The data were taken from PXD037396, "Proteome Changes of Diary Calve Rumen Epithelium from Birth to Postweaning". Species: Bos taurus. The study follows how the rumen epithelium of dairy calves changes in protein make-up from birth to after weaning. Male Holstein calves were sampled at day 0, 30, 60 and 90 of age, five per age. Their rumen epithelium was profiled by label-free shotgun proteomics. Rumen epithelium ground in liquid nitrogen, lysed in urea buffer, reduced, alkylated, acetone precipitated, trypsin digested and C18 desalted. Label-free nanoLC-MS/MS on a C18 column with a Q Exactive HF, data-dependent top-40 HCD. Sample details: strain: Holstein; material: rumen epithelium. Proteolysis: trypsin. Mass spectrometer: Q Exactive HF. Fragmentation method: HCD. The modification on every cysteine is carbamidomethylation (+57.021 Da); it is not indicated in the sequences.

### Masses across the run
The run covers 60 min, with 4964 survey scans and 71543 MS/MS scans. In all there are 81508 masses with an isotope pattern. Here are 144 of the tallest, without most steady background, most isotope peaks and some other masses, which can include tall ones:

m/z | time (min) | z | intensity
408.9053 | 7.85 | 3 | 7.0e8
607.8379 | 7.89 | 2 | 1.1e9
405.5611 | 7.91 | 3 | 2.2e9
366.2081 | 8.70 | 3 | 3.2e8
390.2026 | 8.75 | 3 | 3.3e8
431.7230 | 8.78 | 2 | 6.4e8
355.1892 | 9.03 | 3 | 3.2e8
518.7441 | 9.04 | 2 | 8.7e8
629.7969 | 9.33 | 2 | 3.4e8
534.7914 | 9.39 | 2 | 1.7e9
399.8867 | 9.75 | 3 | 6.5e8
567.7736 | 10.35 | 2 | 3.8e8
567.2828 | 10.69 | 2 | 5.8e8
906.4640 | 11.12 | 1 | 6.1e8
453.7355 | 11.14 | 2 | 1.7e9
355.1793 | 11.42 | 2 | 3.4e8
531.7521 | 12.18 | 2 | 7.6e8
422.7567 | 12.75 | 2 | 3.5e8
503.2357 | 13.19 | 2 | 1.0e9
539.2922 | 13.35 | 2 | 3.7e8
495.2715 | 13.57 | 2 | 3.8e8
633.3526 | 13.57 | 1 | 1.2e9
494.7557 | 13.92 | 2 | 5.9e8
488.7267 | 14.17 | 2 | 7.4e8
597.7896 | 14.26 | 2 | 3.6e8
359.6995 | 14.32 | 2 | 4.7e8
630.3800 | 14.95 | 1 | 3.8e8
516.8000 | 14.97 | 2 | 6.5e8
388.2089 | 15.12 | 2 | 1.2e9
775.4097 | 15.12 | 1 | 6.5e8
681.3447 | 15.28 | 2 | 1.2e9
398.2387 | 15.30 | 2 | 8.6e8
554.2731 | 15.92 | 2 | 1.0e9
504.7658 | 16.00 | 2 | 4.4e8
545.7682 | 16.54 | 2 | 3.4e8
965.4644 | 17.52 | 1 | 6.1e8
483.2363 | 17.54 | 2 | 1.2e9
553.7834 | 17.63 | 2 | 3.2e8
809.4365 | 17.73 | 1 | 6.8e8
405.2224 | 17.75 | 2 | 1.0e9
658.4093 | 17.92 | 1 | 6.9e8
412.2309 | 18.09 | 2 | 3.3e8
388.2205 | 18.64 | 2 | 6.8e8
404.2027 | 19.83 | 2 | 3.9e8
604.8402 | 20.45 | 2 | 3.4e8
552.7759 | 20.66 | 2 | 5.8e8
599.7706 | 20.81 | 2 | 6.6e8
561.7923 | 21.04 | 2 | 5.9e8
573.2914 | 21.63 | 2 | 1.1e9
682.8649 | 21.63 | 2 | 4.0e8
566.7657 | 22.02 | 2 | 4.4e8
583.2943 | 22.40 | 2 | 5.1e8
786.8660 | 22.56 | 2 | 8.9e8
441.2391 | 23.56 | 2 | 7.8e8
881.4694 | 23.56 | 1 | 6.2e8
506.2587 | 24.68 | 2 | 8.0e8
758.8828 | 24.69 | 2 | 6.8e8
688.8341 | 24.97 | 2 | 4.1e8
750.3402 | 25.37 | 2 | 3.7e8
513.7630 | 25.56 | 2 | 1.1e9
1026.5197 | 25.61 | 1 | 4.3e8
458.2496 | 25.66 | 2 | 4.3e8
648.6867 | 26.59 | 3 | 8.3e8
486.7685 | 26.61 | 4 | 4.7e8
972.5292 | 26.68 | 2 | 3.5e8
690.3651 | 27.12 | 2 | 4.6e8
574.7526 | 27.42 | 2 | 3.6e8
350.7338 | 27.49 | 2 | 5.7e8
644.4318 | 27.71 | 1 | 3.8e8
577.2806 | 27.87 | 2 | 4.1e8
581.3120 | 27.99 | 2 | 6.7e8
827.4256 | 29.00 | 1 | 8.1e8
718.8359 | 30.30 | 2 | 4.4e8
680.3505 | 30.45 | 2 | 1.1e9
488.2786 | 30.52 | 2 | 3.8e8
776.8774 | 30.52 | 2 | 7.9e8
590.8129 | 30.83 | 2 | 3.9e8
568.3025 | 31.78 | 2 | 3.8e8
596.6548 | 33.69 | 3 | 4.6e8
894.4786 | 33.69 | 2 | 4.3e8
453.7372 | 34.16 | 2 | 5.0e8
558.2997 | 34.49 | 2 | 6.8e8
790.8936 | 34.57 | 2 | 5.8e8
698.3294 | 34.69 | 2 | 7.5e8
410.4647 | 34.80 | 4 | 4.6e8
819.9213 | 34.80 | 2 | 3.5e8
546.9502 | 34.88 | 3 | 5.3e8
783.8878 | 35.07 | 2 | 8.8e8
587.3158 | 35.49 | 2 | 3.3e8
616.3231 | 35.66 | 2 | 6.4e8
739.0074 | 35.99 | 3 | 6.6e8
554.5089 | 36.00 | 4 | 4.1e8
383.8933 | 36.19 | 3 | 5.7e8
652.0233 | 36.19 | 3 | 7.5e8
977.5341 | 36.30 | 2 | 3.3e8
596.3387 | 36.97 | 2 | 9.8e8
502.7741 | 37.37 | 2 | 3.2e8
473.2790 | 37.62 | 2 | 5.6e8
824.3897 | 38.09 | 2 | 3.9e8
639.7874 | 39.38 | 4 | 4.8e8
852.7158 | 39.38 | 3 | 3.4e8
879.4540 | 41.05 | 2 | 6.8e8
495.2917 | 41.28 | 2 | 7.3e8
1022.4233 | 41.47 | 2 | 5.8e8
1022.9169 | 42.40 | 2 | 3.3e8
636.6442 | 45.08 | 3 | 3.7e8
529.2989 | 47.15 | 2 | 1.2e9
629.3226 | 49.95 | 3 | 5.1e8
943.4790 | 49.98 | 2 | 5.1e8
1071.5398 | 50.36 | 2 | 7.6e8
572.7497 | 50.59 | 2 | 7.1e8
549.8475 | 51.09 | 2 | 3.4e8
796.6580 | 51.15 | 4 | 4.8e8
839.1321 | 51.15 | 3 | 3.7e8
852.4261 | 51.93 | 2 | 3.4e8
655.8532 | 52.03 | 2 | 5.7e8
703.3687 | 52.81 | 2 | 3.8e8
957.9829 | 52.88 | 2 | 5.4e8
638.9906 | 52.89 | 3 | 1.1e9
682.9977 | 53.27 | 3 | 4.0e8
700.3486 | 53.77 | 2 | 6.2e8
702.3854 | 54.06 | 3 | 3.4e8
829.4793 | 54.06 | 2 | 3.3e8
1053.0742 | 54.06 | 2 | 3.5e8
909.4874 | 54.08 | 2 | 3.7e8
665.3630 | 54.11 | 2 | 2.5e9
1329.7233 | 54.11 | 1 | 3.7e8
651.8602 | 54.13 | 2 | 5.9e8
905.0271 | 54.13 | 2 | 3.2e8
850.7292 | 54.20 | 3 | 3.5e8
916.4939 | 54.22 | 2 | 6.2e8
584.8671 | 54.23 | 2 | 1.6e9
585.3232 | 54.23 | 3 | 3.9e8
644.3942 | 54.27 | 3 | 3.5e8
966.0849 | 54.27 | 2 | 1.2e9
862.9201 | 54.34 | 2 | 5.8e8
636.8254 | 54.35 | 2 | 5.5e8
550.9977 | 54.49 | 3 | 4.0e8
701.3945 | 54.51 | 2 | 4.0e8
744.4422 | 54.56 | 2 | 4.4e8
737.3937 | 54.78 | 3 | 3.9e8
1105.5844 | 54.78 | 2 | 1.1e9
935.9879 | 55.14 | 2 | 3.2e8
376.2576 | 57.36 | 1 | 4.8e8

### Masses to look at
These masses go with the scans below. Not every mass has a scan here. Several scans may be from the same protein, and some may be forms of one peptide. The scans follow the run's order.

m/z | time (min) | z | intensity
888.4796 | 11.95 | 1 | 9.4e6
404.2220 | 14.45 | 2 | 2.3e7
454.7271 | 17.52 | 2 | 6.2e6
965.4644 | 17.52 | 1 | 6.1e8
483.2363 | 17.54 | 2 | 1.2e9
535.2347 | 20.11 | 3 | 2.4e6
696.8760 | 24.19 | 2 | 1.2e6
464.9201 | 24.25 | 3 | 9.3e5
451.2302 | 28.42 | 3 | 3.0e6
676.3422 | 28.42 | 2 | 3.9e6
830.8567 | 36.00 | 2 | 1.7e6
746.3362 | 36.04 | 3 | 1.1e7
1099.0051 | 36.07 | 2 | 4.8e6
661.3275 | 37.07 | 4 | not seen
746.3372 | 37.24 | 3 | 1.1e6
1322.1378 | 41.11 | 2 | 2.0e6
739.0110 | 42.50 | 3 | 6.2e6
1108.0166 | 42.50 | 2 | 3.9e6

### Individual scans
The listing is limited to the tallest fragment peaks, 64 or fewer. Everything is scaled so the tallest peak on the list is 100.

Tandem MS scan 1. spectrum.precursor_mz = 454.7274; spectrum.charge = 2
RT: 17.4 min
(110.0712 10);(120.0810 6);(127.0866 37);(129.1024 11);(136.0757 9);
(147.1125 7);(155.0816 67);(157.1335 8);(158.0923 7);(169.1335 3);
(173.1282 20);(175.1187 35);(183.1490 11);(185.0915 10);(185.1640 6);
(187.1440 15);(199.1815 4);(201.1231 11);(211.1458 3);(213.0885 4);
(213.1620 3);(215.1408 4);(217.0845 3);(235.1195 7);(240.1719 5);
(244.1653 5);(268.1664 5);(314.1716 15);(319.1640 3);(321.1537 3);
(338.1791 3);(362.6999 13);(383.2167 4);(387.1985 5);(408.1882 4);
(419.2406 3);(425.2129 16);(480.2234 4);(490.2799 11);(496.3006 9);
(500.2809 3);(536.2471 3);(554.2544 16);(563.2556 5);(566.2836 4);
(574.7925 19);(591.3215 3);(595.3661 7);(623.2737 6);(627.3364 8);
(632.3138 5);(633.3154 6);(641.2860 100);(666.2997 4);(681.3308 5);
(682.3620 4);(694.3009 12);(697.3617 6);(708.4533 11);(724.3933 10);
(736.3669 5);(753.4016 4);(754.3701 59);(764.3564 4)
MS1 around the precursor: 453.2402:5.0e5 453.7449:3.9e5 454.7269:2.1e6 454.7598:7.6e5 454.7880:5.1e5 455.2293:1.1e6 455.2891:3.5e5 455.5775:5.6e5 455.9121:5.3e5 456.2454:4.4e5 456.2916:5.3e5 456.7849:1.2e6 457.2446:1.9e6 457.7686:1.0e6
Possible sequences:
- GPLSESYR (firm)
Protein: Carbonic anhydrase 1 (CA1, Q1LZA1)
Labelled peaks: 641.2860 [y5], 155.0816 [b2], 754.3701 [y6], 127.0866 [a2], 175.1187 [y1], 173.1282 [int. LS-CO], 554.2544 [y4], 425.2129 [y3], 201.1231 [int. LS], 136.0757 [immonium Y], 158.0923 [y1-NH3], 623.2737 [y5-H2O], 268.1664 [b3], 240.1719 [a3], 736.3669 [y6-H2O], 408.1882 [y3-NH3], 536.2471 [y4-H2O], 338.1791 [y2]

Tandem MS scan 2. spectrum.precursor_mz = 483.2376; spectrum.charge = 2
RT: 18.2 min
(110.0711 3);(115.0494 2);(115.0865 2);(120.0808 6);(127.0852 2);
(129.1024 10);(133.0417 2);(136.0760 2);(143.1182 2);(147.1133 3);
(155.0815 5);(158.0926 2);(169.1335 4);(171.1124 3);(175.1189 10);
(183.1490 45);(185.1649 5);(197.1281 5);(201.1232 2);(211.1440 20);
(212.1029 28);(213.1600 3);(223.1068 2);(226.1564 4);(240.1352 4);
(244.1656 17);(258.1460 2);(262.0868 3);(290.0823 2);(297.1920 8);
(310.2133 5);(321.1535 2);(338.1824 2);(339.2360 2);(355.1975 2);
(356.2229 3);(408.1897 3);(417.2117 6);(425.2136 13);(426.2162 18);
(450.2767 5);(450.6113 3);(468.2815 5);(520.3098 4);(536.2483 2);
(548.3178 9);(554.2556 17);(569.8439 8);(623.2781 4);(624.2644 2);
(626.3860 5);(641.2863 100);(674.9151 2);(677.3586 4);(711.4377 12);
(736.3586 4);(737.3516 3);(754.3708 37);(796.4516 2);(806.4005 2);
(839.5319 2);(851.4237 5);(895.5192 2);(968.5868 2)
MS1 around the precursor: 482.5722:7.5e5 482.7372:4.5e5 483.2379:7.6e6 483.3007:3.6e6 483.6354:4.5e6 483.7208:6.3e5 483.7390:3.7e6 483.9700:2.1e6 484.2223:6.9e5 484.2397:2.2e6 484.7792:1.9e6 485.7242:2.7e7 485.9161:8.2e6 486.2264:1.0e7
Relative to scan 1, this peptide measures about 57.02 Da heavier. The two peak together, so the shorter may have broken off the longer in the ion source. Recurring here: that scan's y1, y2, y3, y4, y5 and y6. Shifted by that mass: scan 1's b2 to 212.1029 (b3 here).
Possible sequences:
- GGPLSESYR (firm)
Protein: Carbonic anhydrase 1 (CA1, Q1LZA1)
Labelled peaks: 641.2863 [y5], 183.1490 [int. PL-CO], 754.3708 [y6], 212.1029 [b3], 211.1440 [int. PL], 426.2162 [y7²⁺], 554.2556 [y4], 425.2136 [y3], 175.1189 [y1], 417.2117 [y7-H2O²⁺], 155.0815 [int. GP], 851.4237 [y7], 736.3586 [y6-H2O], 623.2781 [y5-H2O], 408.1897 [y3-NH3], 737.3516 [y6-NH3], 338.1824 [y2], 355.1975 [int. GPLS], 624.2644 [y5-NH3], 201.1232 [int. LS], 136.0760 [immonium Y], 158.0926 [y1-NH3], 115.0494 [b2], 536.2483 [y4-H2O], 127.0852 [int. GP-CO]

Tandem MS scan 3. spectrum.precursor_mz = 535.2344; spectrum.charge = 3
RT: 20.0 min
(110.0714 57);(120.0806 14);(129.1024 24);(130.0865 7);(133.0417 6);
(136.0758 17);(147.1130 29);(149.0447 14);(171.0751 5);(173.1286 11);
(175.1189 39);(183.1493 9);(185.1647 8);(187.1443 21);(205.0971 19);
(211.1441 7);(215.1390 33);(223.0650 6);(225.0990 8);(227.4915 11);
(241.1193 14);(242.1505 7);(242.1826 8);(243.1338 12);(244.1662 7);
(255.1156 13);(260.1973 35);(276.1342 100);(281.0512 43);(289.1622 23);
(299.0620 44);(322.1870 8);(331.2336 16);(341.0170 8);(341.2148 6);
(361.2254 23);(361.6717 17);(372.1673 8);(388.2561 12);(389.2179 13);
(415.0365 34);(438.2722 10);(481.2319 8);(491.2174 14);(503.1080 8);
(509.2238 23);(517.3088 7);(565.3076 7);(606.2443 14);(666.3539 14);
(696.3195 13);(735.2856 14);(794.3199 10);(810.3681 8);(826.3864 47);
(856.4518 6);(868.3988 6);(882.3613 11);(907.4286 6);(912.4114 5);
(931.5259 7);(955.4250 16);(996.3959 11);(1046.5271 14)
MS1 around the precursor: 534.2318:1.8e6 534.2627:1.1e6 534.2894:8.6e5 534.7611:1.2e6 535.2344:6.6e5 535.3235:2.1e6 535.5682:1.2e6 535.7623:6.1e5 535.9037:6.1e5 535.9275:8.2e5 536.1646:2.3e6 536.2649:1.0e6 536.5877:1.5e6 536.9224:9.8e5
Possible sequences:
- HSFHVNFEDSDNR (firm)
Protein: Carbonic anhydrase 1 (CA1, Q1LZA1)
Labelled peaks: 110.0714 [immonium H], 175.1189 [y1], 289.1622 [y2], 509.2238 [b4], 361.6717 [b6²⁺], 606.2443 [y5], 491.2174 [y4], 120.0806 [immonium F], 735.2856 [y6], 255.1156 [b4²⁺], 996.3959 [y8], 882.3613 [y7], 372.1673 [b3], 481.2319 [a4], 225.0990 [b2]

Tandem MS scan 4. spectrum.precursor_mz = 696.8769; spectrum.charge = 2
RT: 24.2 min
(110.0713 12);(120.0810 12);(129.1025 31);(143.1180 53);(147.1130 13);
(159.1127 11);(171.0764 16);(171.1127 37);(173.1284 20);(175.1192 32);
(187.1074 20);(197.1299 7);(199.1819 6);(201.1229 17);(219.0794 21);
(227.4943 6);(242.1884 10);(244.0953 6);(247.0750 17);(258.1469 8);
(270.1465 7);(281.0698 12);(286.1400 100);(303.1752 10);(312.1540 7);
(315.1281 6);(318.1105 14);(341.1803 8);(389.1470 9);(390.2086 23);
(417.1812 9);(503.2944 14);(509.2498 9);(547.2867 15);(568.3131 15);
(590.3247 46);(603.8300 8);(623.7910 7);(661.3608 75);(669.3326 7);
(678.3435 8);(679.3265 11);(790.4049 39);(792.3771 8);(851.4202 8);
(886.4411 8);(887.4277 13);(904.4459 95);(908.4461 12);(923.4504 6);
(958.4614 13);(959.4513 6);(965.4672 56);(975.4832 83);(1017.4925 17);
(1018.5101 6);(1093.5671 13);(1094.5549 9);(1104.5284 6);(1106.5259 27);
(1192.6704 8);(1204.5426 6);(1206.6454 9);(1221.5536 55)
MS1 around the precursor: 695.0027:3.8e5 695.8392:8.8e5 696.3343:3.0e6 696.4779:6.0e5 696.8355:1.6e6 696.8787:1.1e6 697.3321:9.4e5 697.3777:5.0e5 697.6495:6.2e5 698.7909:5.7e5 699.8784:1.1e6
Possible sequences:
- SVLKGGPLSESYR (good)
Protein: Carbonic anhydrase 1 (CA1, Q1LZA1)
Labelled peaks: 965.4672 [y9], 175.1192 [y1], 187.1074 [b2], 547.2867 [y10²⁺], 1093.5671 [y10], 908.4461 [y8], 159.1127 [a2], 1206.6454 [y11], 851.4202 [y7], 603.8300 [y11²⁺]
Further peaks fit a co-eluting peptide: AVDMANEASLSGAR/2 at m/z 696.34, with 171.1127 [b2], 286.1400 [b3], 303.1752 [y3], 390.2086 [y4], 417.1812 [b4], 503.2944 [y5], 590.3247 [y6], 661.3608 [y7], 790.4049 [y8], 904.4459 [y9], 975.4832 [y10], 1106.5259 [y11], 1221.5536 [y12]

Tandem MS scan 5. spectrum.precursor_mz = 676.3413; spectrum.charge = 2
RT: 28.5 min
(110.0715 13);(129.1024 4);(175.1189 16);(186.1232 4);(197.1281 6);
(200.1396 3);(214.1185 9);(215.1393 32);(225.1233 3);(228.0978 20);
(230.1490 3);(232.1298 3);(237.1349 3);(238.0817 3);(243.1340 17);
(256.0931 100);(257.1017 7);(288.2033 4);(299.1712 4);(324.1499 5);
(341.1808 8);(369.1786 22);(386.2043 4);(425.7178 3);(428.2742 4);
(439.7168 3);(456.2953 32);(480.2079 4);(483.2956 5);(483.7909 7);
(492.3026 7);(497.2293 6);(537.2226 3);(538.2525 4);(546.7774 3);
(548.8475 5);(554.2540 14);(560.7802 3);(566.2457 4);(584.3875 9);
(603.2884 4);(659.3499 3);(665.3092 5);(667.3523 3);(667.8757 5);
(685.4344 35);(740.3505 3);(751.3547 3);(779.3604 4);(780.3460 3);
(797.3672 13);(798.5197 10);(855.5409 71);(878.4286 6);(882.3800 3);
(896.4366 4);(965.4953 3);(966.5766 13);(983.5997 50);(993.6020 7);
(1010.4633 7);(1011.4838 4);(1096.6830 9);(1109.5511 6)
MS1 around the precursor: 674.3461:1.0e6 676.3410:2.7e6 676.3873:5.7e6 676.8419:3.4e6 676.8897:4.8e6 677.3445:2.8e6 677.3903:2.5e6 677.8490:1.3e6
Possible sequences:
- EIVNVGHSFHVN (firm)
Protein: Carbonic anhydrase 1 (CA1, Q1LZA1)
Labelled peaks: 215.1393 [a2], 243.1340 [b2], 797.3672 [y7], 110.0715 [immonium H], 214.1185 [y2-H2O], 497.2293 [y9-NH3²⁺], 1109.5511 [y10], 878.4286 [y8-H2O], 603.2884 [y5], 896.4366 [y8], 779.3604 [y7-H2O], 225.1233 [b2-H2O], 740.3505 [y6], 232.1298 [y2], 560.7802 [b10²⁺], 965.4953 [b9-H2O], 780.3460 [y7-NH3], 439.7168 [y8-H2O²⁺]

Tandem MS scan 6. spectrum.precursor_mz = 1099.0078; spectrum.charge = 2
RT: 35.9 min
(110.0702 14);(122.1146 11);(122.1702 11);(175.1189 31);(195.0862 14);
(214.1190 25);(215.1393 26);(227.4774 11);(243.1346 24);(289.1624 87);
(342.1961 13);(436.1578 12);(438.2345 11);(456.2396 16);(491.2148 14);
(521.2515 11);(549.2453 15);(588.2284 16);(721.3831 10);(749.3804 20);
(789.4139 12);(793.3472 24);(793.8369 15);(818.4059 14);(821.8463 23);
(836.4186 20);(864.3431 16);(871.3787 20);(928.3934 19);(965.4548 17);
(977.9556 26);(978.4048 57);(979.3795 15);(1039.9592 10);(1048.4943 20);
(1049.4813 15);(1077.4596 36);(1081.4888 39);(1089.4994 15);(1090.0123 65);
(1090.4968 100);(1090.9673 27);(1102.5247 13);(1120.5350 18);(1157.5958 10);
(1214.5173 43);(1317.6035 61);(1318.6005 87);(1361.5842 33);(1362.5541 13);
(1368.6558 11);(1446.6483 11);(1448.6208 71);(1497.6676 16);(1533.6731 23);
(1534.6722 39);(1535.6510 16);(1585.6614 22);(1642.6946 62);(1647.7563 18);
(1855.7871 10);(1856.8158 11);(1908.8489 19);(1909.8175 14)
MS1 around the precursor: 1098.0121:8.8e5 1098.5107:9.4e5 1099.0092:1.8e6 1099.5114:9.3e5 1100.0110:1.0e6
Relative to scan 3, this peptide measures about 593.32 Da heavier. Recurring here: scan 3's y1, y2 and y4.
Possible sequences:
- EIVNVGHSFHVNFED[-18.0106]SDNR (good)
Protein: Carbonic anhydrase 1 (CA1, Q1LZA1)
Labelled peaks: 1090.4968 [precursor-NH3²⁺], 289.1624 [y2], 1448.6208 [y12], 1090.0123 [precursor-H2O²⁺], 1642.6946 [y14], 978.4048 [y8], 1214.5173 [y10], 1077.4596 [y9], 1361.5842 [y11], 175.1189 [y1], 977.9556 [y17²⁺], 215.1393 [a2], 214.1190 [int. VN], 793.3472 [y13²⁺], 243.1346 [b2], 821.8463 [y14²⁺], 1585.6614 [y13], 836.4186 [b8], 871.3787 [y15²⁺], 749.3804 [b7], 928.3934 [y16²⁺], 1908.8489 [b17], 1120.5350 [b10], 588.2284 [y5], 864.3431 [y7], 456.2396 [b4], 110.0702 [immonium H], 195.0862 [int. GH], 491.2148 [y4], 818.4059 [b8-H2O], 1102.5247 [b10-H2O], 342.1961 [b3], 438.2345 [b4-H2O], 1855.7871 [y16]

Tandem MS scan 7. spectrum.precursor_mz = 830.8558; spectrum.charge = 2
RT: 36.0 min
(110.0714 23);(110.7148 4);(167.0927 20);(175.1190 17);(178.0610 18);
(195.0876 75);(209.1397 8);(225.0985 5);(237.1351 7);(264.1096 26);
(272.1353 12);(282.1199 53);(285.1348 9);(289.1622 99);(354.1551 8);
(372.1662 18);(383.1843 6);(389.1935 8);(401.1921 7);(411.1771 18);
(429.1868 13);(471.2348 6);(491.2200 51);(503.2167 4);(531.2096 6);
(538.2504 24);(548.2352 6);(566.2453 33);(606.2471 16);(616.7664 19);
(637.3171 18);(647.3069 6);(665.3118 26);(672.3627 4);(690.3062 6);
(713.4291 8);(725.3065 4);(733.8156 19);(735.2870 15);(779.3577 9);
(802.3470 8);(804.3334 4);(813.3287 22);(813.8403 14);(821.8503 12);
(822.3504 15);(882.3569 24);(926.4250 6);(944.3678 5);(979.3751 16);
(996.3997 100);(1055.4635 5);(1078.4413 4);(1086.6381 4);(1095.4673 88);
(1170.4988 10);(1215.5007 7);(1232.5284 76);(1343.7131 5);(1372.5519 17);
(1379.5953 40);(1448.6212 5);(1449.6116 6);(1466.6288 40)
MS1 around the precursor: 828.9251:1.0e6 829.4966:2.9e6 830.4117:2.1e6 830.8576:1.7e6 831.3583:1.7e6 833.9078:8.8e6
Relative to scan 3, this peptide measures about 57.02 Da heavier. Shared peaks include scan 3's y1, y2, y4, y5, y6, y7 and y8. Shifted by that mass: that scan's b2 to 282.1199 (b3 here), b3 to 429.1868 (b4 here), b4 to 566.2453 (b5 here).
Possible sequences:
- GHSFHVNFEDSDNR (firm)
Protein: Carbonic anhydrase 1 (CA1, Q1LZA1)
Labelled peaks: 996.3997 [y8], 289.1622 [y2], 1095.4673 [y9], 1232.5284 [y10], 195.0876 [b2], 282.1199 [b3], 491.2200 [y4], 1466.6288 [y12], 1379.5953 [y11], 566.2453 [b5], 665.3118 [b6], 264.1096 [b3-H2O], 538.2504 [a5], 882.3569 [y7], 110.0714 [immonium H], 167.0927 [a2], 616.7664 [y10²⁺], 733.8156 [y12²⁺], 372.1662 [int. HSF], 637.3171 [a6], 411.1771 [b4-H2O], 1372.5519 [b12], 175.1190 [y1], 979.3751 [y8-NH3], 606.2471 [y5], 822.3504 [precursor-NH3²⁺], 735.2870 [y6], 429.1868 [b4], 272.1353 [y2-NH3], 821.8503 [precursor-H2O²⁺], 1170.4988 [b10], 285.1348 [int. FH], 779.3577 [b7], 354.1551 [int. HSF-H2O], 802.3470 [y13²⁺], 209.1397 [int. HV-CO], 401.1921 [a4], 1215.5007 [y10-NH3], 237.1351 [int. HV], 548.2352 [y9²⁺], 471.2348 [int. SFHV], 1449.6116 [y12-NH3], 647.3069 [b6-H2O], 926.4250 [b8], 690.3062 [y11²⁺], 1448.6212 [y12-H2O], 1055.4635 [b9], 225.0985 [int. HS], 1078.4413 [y9-NH3], 725.3065 [y12-NH3²⁺]

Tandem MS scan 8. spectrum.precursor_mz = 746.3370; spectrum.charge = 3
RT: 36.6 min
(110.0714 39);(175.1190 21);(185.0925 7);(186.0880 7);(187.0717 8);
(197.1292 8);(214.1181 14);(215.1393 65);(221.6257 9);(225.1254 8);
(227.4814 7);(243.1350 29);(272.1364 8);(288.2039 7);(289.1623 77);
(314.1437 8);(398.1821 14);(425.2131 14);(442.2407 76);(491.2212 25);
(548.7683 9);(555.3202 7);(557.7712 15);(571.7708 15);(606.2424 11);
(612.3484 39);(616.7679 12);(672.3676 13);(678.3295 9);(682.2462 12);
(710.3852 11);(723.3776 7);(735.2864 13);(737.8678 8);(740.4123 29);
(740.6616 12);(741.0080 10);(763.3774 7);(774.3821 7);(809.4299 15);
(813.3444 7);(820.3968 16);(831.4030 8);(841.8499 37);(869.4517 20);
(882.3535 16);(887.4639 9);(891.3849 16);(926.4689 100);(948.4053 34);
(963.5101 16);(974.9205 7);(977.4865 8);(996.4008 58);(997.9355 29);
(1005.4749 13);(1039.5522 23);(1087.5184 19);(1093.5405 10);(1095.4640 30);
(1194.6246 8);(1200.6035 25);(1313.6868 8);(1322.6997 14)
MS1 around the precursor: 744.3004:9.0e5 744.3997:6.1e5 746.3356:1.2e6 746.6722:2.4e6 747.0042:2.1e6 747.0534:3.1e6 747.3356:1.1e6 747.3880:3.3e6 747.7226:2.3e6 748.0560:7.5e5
Possible sequences: no reliable match

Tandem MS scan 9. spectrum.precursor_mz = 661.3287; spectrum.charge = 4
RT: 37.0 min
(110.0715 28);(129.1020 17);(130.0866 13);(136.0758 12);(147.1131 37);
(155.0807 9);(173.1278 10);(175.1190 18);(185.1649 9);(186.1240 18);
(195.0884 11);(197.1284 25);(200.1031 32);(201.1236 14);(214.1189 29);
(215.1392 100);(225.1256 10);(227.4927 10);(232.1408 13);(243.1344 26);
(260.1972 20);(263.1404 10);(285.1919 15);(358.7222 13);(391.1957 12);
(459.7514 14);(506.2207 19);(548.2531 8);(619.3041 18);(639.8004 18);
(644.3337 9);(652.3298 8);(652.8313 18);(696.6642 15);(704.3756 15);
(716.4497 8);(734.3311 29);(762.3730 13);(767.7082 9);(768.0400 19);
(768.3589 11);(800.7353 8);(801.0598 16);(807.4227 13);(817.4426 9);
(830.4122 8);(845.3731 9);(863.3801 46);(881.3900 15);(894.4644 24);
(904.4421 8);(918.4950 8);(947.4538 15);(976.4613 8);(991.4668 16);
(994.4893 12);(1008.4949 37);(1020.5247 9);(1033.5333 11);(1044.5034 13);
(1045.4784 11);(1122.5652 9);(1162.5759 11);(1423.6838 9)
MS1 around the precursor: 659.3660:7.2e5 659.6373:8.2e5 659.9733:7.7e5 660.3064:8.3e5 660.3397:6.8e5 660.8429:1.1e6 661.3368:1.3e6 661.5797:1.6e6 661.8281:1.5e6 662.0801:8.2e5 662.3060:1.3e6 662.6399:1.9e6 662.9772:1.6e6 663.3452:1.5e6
Against scan 6, the neutral mass is about 445.28 Da heavier. Recurring here: that scan's b2. Shifted by that mass, divided by the ion's charge: scan 6's y5 to 1033.5333 (y9 here), y8 to 1423.6838 (y12 here), y14²⁺ to 1044.5034 (y18²⁺ here).
Possible sequences:
- EIVNVGHSFHVNFEDSDNRSVLK (firm)
Protein: Carbonic anhydrase 1 (CA1, Q1LZA1)
Labelled peaks: 215.1392 [a2], 147.1131 [y1], 110.0715 [immonium H], 243.1344 [b2], 260.1972 [y2], 768.0400 [y20³⁺ 13C], 129.1020 [y1-H2O], 696.6642 [y18³⁺], 947.4538 [y16²⁺], 459.7514 [y8²⁺], 130.0866 [y1-NH3], 1044.5034 [y18²⁺], 358.7222 [y6²⁺], 1033.5333 [y9], 1162.5759 [y10], 225.1256 [b2-H2O], 767.7082 [y20³⁺], 1423.6838 [y12], 918.4950 [y8], 716.4497 [y6], 800.7353 [y21³⁺], 830.4122 [y14²⁺]
Further peaks fit a co-eluting peptide: ELEGHISDLQEDLDSER/3 at m/z 662.31, with 175.1190 [y1], 391.1957 [y3], 506.2207 [y4], 619.3041 [y5], 734.3311 [y6], 863.3801 [y7], 994.4893 [b9]

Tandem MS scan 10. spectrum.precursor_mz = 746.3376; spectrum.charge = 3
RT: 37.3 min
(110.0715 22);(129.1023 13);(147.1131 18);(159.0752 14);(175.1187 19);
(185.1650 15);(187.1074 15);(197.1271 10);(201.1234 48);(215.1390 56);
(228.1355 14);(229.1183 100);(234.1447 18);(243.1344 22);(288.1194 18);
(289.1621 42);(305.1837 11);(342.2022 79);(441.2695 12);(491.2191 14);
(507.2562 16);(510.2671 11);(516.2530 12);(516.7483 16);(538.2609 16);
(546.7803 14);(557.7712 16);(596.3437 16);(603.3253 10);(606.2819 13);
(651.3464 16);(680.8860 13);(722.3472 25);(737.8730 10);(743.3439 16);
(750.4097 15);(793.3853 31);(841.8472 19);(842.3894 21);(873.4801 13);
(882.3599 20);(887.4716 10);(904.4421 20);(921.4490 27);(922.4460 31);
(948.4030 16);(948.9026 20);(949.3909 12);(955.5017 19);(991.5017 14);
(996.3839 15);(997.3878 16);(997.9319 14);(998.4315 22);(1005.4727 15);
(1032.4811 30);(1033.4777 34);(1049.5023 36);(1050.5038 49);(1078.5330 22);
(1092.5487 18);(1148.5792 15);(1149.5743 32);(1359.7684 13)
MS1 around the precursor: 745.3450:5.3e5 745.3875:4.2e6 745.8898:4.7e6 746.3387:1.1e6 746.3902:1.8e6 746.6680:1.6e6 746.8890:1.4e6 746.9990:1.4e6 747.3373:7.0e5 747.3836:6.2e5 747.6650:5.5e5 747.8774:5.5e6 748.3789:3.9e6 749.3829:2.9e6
Possible sequences: unidentified

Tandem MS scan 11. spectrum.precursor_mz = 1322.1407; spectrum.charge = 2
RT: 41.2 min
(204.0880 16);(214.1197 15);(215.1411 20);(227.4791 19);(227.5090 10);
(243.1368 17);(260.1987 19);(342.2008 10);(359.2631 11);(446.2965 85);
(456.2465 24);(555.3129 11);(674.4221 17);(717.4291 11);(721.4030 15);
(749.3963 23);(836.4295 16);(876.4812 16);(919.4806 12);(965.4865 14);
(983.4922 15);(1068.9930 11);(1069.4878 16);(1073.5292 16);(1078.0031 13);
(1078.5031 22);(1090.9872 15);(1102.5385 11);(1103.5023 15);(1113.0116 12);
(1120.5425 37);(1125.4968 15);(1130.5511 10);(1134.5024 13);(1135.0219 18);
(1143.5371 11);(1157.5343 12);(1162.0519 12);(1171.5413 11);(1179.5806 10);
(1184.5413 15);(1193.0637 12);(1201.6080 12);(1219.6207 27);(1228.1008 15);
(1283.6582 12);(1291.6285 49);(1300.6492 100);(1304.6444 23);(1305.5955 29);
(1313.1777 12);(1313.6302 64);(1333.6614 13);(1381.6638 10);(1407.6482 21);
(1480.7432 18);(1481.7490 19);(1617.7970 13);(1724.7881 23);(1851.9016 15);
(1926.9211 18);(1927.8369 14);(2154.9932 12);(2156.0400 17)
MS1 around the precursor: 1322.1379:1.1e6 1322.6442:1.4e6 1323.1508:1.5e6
Against scan 9, this peptide measures about 0.98 Da heavier. The peaks in common include scan 9's b2 and y2. Moved by the same mass: scan 9's y6 to 717.4291, y8 to 919.4806.
Possible sequences:
- EIVNVGHSFHVNFEDSDN[+0.9840]RSVLK (good)
Protein: Carbonic anhydrase 1 (CA1, Q1LZA1)
Labelled peaks: 446.2965 [y4], 1313.6302 [precursor-NH3²⁺], 1120.5425 [b10], 1219.6207 [b11], 456.2465 [b4], 749.3963 [b7], 1724.7881 [b15], 1407.6482 [y12-NH3], 215.1411 [a2], 260.1987 [y2], 1481.7490 [b13 13C], 1480.7432 [b13], 243.1368 [b2], 836.4295 [b8], 1090.9872 [b19-NH3²⁺], 214.1197 [int. VN], 721.4030 [a7], 983.4922 [b9], 965.4865 [b9-H2O], 1333.6614 [b12], 1134.5024 [b20-NH3²⁺], 919.4806 [y8], 1201.6080 [b11-H2O], 359.2631 [y3], 555.3129 [b5], 717.4291 [y6], 1102.5385 [b10-H2O], 342.2008 [b3]

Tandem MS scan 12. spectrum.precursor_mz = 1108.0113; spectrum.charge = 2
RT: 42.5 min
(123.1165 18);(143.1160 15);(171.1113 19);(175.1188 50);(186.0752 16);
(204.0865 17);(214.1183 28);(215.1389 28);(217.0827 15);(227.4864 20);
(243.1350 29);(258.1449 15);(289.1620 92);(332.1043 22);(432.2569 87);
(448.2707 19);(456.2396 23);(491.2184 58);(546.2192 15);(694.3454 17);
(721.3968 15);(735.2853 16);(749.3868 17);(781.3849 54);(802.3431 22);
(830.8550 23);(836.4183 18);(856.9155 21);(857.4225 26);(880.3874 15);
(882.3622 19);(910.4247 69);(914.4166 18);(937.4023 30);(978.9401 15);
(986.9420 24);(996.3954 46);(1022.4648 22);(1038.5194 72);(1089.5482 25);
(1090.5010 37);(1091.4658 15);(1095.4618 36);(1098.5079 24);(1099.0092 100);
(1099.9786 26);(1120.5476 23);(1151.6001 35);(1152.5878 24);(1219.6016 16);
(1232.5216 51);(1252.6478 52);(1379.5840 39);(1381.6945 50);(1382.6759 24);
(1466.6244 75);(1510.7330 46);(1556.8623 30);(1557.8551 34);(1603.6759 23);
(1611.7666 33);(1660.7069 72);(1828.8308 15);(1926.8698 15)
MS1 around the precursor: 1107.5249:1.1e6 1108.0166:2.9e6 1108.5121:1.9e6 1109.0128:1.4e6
Against scan 6, this peptide measures about 18.01 Da heavier. Recurring here: scan 6's b2, b4, b7, b8, b10, y1, y2 and y4. Moved by the same mass: scan 6's b17 to 1926.8698, y7 to 882.3622, y8 to 996.3954, y9 to 1095.4618, y10 to 1232.5216.
Possible sequences:
- EIVNVGHSFHVNFEDSDNR (firm)
Protein: Carbonic anhydrase 1 (CA1, Q1LZA1)
Labelled peaks: 1099.0092 [precursor-H2O²⁺], 289.1620 [y2], 1466.6244 [y12], 1660.7069 [y14], 491.2184 [y4], 1232.5216 [y10], 175.1188 [y1], 996.3954 [y8], 1379.5840 [y11], 1095.4618 [y9], 937.4023 [y16²⁺], 243.1350 [b2], 215.1389 [a2], 214.1183 [int. VN], 986.9420 [y17²⁺], 456.2396 [b4], 830.8550 [y14²⁺], 1120.5476 [b10], 1603.6759 [y13], 332.1043 [int. EDS], 802.3431 [y13²⁺], 882.3622 [y7], 836.4183 [b8], 749.3868 [b7], 735.2853 [y6], 1219.6016 [b11], 880.3874 [y15²⁺], 1926.8698 [b17], 721.3968 [a7]

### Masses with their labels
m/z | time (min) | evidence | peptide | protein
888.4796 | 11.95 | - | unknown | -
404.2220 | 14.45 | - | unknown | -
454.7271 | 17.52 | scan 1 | GPLSESYR | CA1
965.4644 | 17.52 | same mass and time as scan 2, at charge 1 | GGPLSESYR | CA1
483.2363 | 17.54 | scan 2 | GGPLSESYR | CA1
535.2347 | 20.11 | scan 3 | HSFHVNFEDSDNR | CA1
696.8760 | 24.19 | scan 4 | SVLKGGPLSESYR | CA1
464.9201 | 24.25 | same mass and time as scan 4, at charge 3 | SVLKGGPLSESYR | CA1
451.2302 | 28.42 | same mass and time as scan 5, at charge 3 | EIVNVGHSFHVN | CA1
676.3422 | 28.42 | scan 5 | EIVNVGHSFHVN | CA1
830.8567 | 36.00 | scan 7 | GHSFHVNFEDSDNR | CA1
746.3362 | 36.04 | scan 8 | unknown | -
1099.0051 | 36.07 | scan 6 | EIVNVGHSFHVNFED[-18.0106]SDNR | CA1
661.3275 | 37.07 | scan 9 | EIVNVGHSFHVNFEDSDNRSVLK | CA1
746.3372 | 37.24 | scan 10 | unknown | -
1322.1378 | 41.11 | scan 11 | EIVNVGHSFHVNFEDSDN[+0.9840]RSVLK | CA1
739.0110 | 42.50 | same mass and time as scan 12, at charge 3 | EIVNVGHSFHVNFEDSDNR | CA1
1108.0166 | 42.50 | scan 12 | EIVNVGHSFHVNFEDSDNR | CA1

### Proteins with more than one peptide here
- Scans 1, 2, 3, 4, 5, 6, 7, 9, 11 and 12: 8 peptides of Carbonic anhydrase 1 (CA1, Q1LZA1). These scans cover residues 59-90 of its 261 residues.